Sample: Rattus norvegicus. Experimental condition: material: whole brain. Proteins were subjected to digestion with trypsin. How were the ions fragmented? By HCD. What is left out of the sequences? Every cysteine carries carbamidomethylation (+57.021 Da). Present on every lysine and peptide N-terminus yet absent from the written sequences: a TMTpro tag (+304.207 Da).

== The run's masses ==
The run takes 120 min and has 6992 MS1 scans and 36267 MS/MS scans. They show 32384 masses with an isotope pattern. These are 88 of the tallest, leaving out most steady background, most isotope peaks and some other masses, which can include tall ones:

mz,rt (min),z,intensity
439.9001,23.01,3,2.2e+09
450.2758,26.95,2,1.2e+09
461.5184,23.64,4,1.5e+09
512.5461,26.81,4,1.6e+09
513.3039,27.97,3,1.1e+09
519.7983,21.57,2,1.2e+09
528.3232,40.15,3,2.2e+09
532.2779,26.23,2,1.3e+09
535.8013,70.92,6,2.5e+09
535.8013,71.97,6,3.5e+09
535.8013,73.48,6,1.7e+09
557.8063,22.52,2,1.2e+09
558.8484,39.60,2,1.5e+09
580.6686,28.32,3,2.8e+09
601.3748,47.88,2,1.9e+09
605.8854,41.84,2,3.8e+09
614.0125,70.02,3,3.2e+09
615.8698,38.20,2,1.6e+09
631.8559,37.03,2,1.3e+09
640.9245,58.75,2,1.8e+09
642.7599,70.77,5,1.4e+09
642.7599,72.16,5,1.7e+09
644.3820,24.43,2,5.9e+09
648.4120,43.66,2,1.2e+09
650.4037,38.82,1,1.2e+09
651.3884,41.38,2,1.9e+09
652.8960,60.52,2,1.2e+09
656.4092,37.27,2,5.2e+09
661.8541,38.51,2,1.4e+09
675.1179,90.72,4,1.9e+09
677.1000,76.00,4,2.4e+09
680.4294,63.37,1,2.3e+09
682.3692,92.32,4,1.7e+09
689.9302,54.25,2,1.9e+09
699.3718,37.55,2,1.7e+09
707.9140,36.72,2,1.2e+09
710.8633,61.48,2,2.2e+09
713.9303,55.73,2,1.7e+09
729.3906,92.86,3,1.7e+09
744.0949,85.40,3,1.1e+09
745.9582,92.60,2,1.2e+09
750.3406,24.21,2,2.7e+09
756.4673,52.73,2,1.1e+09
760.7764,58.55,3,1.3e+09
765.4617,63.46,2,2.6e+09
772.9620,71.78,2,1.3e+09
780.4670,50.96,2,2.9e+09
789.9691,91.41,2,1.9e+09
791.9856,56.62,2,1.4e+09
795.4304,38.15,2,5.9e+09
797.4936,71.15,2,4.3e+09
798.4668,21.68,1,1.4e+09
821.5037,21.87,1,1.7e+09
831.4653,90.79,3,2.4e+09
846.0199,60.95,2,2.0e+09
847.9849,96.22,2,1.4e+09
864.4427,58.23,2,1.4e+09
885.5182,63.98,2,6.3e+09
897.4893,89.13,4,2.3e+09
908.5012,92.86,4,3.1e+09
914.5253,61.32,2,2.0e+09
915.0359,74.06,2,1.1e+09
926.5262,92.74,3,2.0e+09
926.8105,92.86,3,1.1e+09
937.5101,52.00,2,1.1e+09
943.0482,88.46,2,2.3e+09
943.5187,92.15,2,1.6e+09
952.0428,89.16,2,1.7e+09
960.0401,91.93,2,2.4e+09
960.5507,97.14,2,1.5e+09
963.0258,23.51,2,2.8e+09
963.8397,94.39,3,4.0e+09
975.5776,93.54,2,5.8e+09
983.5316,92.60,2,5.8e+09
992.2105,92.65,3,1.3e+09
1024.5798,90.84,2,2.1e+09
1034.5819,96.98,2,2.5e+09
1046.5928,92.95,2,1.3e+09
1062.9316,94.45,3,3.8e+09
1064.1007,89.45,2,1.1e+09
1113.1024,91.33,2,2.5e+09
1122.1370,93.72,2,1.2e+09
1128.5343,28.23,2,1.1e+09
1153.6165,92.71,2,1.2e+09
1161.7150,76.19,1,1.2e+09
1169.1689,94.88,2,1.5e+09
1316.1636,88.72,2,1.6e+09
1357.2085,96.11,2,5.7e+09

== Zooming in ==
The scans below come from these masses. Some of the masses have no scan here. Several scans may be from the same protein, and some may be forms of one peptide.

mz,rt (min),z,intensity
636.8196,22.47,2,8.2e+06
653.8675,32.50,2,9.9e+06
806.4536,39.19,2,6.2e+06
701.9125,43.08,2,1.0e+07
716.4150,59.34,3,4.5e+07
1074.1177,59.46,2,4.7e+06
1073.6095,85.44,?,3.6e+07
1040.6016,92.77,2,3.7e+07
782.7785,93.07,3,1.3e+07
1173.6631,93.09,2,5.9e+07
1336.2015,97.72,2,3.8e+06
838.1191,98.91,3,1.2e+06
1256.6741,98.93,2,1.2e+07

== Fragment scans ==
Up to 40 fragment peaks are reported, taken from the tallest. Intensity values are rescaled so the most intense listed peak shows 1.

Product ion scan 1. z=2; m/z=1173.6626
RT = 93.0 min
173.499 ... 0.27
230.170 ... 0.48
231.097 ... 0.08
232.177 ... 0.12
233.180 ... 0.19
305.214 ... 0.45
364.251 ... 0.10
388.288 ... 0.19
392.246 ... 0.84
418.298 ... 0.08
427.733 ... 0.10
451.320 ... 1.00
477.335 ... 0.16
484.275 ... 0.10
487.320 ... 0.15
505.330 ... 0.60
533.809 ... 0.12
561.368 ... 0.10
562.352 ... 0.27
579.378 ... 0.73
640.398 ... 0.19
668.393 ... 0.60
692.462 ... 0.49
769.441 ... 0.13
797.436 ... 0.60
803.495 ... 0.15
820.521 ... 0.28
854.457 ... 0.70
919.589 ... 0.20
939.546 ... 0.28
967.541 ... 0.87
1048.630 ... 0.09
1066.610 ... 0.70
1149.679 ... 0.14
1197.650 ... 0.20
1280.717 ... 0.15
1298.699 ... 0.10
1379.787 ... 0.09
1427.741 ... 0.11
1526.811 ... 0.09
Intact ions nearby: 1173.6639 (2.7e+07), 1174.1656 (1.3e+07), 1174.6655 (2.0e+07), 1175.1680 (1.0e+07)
ID: SLYEGLVMTEVQIQK (confidence 0.99)
From: GrpE protein homolog 1, mitochondrial (Grpel1, P97576)
Fragment annotation: 231.097 = int TE; 305.214 = intact tag; 364.251 = a1; 392.246 = b1; 451.320 = y1; 477.335 = a2; 487.320 = b2-H2O; 505.330 = b2; 561.368 = y2-H2O; 562.352 = y2-NH3; 579.378 = y2; 640.398 = a3; 668.393 = b3; 692.462 = y3; 769.441 = a4; 797.436 = b4; 803.495 = y4-NH3; 820.521 = y4; 854.457 = b5; 919.589 = y5; 939.546 = a6; 967.541 = b6; 1048.630 = y6; 1066.610 = b7; 1149.679 = y7; 1197.650 = b8; 1280.717 = y8; 1298.699 = b9; 1379.787 = y9; 1427.741 = b10; 1526.811 = b11

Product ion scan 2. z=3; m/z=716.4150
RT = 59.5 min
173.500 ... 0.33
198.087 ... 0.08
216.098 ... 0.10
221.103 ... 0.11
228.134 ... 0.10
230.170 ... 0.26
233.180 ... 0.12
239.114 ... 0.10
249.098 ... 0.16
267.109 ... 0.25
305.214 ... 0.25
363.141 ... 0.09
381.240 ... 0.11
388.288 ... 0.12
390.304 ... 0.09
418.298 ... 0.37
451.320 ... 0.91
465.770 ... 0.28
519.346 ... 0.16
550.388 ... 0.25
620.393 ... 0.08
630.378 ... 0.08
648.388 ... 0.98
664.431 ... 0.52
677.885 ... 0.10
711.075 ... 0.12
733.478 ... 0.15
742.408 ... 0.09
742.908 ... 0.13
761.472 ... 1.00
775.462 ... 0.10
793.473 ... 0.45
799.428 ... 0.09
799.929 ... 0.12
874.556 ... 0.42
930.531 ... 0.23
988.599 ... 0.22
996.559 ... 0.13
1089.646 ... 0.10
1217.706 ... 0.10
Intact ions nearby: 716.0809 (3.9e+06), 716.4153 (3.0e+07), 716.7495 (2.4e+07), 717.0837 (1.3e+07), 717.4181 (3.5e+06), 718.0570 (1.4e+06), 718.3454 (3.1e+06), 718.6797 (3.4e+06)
ID: LTEIINTQHENVK (confidence 0.99)
From: Glycerol-3-phosphate dehydrogenase [NAD(+)], cytoplasmic (Gpd1, O35077)
Fragment annotation: 198.087 = int NT-H2O; 216.098 = int NT; 228.134 = int IN; 239.114 = int HE-CO; 249.098 = int HE-H2O; 267.109 = int HE; 305.214 = intact tag; 390.304 = a1; 418.298 = b1; 451.320 = y1; 465.770 = y5++; 519.346 = b2; 550.388 = y2; 620.393 = a3; 630.378 = b3-H2O; 648.388 = b3; 664.431 = y3; 677.885 = b9++; 733.478 = a4; 742.408 = b10++; 742.908 = b10++ M+1; 761.472 = b4; 775.462 = y4-H2O; 793.473 = y4; 799.428 = b11++; 799.929 = b11++ M+1; 874.556 = b5; 930.531 = y5; 988.599 = b6; 1089.646 = b7; 1217.706 = b8

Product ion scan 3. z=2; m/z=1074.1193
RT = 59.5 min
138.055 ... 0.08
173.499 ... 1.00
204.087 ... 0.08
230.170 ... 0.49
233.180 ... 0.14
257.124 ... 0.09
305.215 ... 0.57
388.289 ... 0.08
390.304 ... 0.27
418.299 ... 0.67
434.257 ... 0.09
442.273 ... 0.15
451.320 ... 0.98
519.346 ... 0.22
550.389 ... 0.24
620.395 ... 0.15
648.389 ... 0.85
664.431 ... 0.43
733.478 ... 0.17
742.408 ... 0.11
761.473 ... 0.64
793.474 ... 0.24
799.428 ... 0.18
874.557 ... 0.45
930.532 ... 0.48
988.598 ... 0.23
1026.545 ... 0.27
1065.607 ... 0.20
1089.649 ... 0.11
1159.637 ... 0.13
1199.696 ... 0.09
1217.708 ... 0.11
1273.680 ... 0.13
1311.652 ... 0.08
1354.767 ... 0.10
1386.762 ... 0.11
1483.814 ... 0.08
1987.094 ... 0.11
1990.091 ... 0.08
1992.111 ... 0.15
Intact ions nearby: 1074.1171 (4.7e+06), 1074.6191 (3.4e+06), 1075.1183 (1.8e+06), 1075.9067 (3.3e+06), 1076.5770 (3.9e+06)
The same neutral mass as scan 2, at another charge and at about the same time. The peaks in common include scan 2's b8, b10++, b11++, y1, y2, y3, y4 and y5.
ID: LTEIINTQHENVK (confidence 0.99)
From: Glycerol-3-phosphate dehydrogenase [NAD(+)], cytoplasmic (Gpd1, O35077)
Fragment annotation: 305.215 = intact tag; 390.304 = a1; 418.299 = b1; 451.320 = y1; 519.346 = b2; 550.389 = y2; 620.395 = a3; 648.389 = b3; 664.431 = y3; 733.478 = a4; 742.408 = b10++; 761.473 = b4; 793.474 = y4; 799.428 = b11++; 874.557 = b5; 930.532 = y5; 988.598 = b6; 1065.607 = precursor-NH3++; 1089.649 = b7; 1159.637 = y7; 1199.696 = b8-H2O; 1217.708 = b8; 1273.680 = y8; 1354.767 = b9; 1386.762 = y9; 1483.814 = b10

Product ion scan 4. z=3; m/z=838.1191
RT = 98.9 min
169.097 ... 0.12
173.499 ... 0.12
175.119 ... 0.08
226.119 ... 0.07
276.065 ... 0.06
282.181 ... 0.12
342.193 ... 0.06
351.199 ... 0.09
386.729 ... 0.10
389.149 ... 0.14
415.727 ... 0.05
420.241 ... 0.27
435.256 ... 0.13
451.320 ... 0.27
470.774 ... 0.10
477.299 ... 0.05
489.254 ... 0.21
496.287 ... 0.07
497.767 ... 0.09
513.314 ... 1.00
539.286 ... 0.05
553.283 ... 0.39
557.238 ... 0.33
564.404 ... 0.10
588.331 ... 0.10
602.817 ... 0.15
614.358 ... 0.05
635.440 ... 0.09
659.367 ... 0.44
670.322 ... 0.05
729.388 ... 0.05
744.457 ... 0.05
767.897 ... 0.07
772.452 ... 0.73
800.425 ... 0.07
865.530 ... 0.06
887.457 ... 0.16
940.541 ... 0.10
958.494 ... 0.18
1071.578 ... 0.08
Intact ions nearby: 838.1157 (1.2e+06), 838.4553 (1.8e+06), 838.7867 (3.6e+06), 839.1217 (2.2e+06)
ID: DPAALPALCDLLASATDPQIR (confidence 0.99)
From: Importin 4 (Predicted), isoform CRA_b (Ipo4, A6KH24)
Fragment annotation: 169.097 = int PA; 175.119 = y1; 226.119 = int PQ; 276.065 = int CD; 282.181 = int ALP; 389.149 = int LCD; 420.241 = b1; 496.287 = y4-NH3; 513.314 = y4; 557.238 = int PALCD; 588.331 = b3; 659.367 = b4; 670.322 = int PALCDL; 729.388 = y6; 744.457 = a5; 772.452 = b5; 800.425 = y7; 887.457 = y8; 940.541 = b7; 958.494 = y9; 1071.578 = y10

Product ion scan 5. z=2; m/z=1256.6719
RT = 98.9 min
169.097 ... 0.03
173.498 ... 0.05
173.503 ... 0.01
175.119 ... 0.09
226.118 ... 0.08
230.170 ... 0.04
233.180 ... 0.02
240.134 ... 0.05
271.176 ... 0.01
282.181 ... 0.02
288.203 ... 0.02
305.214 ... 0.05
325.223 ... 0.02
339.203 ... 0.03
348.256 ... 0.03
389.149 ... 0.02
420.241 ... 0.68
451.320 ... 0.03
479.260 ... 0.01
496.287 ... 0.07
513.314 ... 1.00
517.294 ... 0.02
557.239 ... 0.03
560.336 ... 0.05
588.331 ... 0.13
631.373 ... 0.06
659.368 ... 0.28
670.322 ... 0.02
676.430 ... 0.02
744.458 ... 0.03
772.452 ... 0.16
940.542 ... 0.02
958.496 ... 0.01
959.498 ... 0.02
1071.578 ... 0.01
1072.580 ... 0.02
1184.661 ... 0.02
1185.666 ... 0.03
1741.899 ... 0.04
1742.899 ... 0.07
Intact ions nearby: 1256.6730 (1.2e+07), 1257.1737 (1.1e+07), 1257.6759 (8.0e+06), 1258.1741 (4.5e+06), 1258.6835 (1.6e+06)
Same neutral mass as scan 4, in a different charge state and at about the same time. The peaks in common include that scan's b3, b4, b5, b7, y1, y4, y9 and y10.
ID: DPAALPALCDLLASATDPQIR (confidence 0.99)
From: Importin 4 (Predicted), isoform CRA_b (Ipo4, A6KH24)
Fragment annotation: 169.097 = int PA; 175.119 = y1; 226.118 = int PQ; 240.134 = int PAA; 271.176 = y2-NH3; 282.181 = int ALP; 288.203 = y2; 305.214 = intact tag; 339.203 = int PQI; 389.149 = int LCD; 420.241 = b1; 496.287 = y4-NH3; 513.314 = y4; 517.294 = b2; 557.239 = int PALCD; 560.336 = a3; 588.331 = b3; 631.373 = a4; 659.368 = b4; 670.322 = int PALCDL; 744.458 = a5; 772.452 = b5; 940.542 = b7; 958.496 = y9; 1071.578 = y10; 1072.580 = y10 M+1; 1184.661 = y11; 1185.666 = y11 M+1

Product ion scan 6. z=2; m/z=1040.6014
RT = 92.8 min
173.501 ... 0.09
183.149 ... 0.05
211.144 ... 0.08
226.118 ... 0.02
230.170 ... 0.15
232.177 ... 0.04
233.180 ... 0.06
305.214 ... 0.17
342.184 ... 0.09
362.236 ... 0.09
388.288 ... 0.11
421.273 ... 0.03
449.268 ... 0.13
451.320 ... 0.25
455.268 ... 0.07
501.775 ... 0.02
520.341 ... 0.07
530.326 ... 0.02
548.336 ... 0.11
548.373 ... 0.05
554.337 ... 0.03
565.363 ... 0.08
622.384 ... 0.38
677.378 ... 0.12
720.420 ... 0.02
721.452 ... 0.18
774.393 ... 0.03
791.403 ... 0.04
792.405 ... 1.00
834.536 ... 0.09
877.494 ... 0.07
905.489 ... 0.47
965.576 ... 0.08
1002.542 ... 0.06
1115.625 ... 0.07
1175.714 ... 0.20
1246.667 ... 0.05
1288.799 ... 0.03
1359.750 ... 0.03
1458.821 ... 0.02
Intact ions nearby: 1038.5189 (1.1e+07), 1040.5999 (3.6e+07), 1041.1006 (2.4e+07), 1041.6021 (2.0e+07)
ID: GSVEDIPIMLVGNK (confidence 0.99)
From: DIRAS family GTPase 1 (Diras1, D4A304)
Fragment annotation: 183.149 = int IP-CO; 211.144 = int IP; 305.214 = intact tag; 342.184 = int PIM; 362.236 = b1; 421.273 = a2; 449.268 = b2; 451.320 = y1; 455.268 = int IPIM; 520.341 = a3; 530.326 = b3-H2O; 548.336 = b3; 554.337 = int PIMLV; 565.363 = y2; 622.384 = y3; 677.378 = b4; 721.452 = y4; 774.393 = b5-H2O; 792.405 = b5; 834.536 = y5; 877.494 = a6; 905.489 = b6; 965.576 = y6; 1002.542 = b7; 1115.625 = b8; 1175.714 = y8; 1246.667 = b9; 1288.799 = y9; 1359.750 = b10; 1458.821 = b11

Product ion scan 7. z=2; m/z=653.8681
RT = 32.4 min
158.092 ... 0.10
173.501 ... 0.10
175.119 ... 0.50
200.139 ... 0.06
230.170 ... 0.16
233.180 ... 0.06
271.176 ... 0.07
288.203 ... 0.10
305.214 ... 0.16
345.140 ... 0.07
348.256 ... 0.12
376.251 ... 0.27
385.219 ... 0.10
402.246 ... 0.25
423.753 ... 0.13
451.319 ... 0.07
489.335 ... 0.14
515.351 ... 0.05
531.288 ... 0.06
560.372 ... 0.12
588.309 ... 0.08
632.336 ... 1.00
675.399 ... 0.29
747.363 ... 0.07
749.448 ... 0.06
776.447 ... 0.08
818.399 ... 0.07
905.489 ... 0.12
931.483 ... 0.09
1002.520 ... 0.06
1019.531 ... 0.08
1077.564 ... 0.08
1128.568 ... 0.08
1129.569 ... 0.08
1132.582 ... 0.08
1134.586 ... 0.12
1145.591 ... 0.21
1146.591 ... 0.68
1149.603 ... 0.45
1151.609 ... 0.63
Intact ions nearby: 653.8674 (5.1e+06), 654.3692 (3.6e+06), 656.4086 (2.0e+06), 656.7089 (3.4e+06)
ID: ALADTENLR (confidence 0.99)
From: GrpE protein homolog 1, mitochondrial (Grpel1, P97576)
Fragment annotation: 158.092 = y1-NH3; 175.119 = y1; 271.176 = y2-NH3; 288.203 = y2; 305.214 = intact tag; 345.140 = int TEN; 348.256 = a1; 376.251 = b1; 385.219 = y3-NH3; 402.246 = y3; 489.335 = b2; 531.288 = y4; 560.372 = b3; 632.336 = y5; 675.399 = b4; 747.363 = y6; 776.447 = b5; 818.399 = y7; 905.489 = b6; 931.483 = y8; 1019.531 = b7

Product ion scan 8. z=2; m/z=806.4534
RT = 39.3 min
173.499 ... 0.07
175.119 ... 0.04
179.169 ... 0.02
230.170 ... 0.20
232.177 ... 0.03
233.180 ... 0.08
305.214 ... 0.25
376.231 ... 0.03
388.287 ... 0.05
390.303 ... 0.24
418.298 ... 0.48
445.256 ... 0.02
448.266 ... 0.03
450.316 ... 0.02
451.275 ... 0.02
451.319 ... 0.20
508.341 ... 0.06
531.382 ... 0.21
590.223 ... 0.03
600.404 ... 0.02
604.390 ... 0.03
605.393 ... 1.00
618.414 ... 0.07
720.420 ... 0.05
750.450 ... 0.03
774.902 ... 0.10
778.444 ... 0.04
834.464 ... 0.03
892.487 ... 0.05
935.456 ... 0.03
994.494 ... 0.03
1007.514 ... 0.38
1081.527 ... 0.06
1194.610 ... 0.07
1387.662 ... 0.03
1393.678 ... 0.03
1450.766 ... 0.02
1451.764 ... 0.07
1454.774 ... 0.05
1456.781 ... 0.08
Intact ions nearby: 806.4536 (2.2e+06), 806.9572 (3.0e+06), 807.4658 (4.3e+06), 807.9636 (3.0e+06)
ID: ILSCNDPGK (confidence 0.99)
From: TBC1 domain family member 24 (Tbc1d24, A0A0G2K5B0)
Fragment annotation: 305.214 = intact tag; 390.303 = a1; 418.298 = b1; 451.319 = y1; 508.341 = y2; 531.382 = b2; 600.404 = b3-H2O; 605.393 = y3; 618.414 = b3; 720.420 = y4; 750.450 = a4; 778.444 = b4; 834.464 = y5; 892.487 = b5; 994.494 = y6; 1007.514 = b6; 1081.527 = y7; 1194.610 = y8

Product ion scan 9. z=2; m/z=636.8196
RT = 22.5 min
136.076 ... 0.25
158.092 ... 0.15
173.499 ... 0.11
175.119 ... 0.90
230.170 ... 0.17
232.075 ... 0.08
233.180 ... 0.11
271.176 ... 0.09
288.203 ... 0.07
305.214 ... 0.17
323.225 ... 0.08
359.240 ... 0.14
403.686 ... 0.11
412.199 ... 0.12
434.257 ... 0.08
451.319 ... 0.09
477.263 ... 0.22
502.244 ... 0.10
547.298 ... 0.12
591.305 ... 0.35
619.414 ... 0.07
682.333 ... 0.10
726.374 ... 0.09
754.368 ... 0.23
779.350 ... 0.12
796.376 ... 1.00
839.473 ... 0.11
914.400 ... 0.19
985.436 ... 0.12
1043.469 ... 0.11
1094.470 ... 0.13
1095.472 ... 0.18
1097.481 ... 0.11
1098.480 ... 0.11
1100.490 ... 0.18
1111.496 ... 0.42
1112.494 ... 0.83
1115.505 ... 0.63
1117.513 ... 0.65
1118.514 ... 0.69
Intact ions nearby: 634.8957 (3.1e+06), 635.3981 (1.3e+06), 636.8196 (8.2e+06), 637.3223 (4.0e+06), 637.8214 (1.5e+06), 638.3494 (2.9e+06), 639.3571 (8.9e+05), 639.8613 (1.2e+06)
ID: GDNYCALR (confidence 0.99)
From: ubiquitinyl hydrolase 1 (Otulin, B0BMY6)
Fragment annotation: 136.076 = immonium Y; 158.092 = y1-NH3; 175.119 = y1; 232.075 = int CA; 271.176 = y2-NH3; 288.203 = y2; 305.214 = intact tag; 359.240 = y3; 477.263 = b2; 502.244 = y4-NH3; 591.305 = b3; 682.333 = y5; 726.374 = a4; 754.368 = b4; 779.350 = y6-NH3; 796.376 = y6; 914.400 = b5; 985.436 = b6

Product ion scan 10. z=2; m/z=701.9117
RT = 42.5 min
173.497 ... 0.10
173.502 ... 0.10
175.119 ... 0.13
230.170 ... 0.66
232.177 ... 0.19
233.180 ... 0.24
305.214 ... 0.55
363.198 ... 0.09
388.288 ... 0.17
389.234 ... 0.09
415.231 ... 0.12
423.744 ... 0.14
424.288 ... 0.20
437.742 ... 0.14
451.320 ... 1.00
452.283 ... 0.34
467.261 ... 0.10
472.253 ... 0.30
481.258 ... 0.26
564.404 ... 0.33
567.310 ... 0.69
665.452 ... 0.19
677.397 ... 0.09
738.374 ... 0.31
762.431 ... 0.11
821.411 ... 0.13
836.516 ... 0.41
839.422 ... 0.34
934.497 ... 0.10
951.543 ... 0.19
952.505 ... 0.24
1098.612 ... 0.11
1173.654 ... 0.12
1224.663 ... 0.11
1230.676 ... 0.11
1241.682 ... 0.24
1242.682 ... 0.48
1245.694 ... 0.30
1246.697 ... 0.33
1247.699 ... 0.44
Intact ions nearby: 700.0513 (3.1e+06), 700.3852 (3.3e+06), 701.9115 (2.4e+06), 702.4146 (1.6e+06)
ID: FDGNTLK (confidence 0.99)
From: NudC domain-containing protein 1 (Nudcd1, A0A9K3Y8F7)
Fragment annotation: 305.214 = intact tag; 424.288 = a1; 451.320 = y1; 452.283 = b1; 564.404 = y2; 567.310 = b2; 665.452 = y3; 738.374 = b4; 821.411 = b5-H2O; 836.516 = y5; 839.422 = b5; 934.497 = b6-H2O; 951.543 = y6; 952.505 = b6

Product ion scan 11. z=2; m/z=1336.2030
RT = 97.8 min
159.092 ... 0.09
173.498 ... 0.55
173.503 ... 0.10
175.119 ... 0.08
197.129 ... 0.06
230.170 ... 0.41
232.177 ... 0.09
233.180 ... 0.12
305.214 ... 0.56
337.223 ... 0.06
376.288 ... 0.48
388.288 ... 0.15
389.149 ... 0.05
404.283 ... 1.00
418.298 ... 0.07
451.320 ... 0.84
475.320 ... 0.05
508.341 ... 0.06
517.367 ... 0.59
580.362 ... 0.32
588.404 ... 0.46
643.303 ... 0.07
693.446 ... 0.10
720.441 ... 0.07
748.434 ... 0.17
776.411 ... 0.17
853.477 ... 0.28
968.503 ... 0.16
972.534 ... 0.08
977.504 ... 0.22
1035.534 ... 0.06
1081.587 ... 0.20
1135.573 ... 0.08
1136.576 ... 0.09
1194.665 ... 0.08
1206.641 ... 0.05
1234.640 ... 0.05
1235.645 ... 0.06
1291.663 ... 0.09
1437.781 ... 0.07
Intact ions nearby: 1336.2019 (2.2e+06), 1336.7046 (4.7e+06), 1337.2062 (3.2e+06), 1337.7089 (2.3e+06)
ID: VLACGGDGTVGWILDCIEK (confidence 0.99)
From: Diacylglycerol kinase beta (Dgkb, P49621)
Fragment annotation: 159.092 = immonium W; 305.214 = intact tag; 376.288 = a1; 389.149 = int LDC; 404.283 = b1; 451.320 = y1; 517.367 = b2; 580.362 = y2; 588.404 = b3; 693.446 = y3; 720.441 = a4; 748.434 = b4; 853.477 = y4; 968.503 = y5; 977.504 = b7; 1081.587 = y6; 1135.573 = b9; 1136.576 = b9 M+1; 1194.665 = y7; 1206.641 = a10; 1234.640 = b10; 1235.645 = b10 M+1; 1291.663 = b11; 1437.781 = y9

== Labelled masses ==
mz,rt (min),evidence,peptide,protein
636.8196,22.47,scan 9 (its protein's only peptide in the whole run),GDNYCALR,Otulin (rests on one peptide)
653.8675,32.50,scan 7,ALADTENLR,Grpel1
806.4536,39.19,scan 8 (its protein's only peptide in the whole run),ILSCNDPGK,Tbc1d24 (rests on one peptide)
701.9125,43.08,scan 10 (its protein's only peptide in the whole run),FDGNTLK,Nudcd1 (rests on one peptide)
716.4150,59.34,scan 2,LTEIINTQHENVK,Gpd1
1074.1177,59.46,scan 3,LTEIINTQHENVK,Gpd1
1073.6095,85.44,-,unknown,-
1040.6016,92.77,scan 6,GSVEDIPIMLVGNK,Diras1
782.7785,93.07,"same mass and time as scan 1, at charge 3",SLYEGLVMTEVQIQK,Grpel1
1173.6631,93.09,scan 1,SLYEGLVMTEVQIQK,Grpel1
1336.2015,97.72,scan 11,VLACGGDGTVGWILDCIEK,Dgkb
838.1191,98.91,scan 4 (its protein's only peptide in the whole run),DPAALPALCDLLASATDPQIR,Ipo4 (rests on one peptide)
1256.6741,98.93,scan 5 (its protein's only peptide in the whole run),DPAALPALCDLLASATDPQIR,Ipo4 (rests on one peptide)

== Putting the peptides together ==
- Scans 1 and 7: 2 peptides of GrpE protein homolog 1, mitochondrial (Grpel1, P97576). These scans cover residues 81-89 and 139-153 of its 217 residues.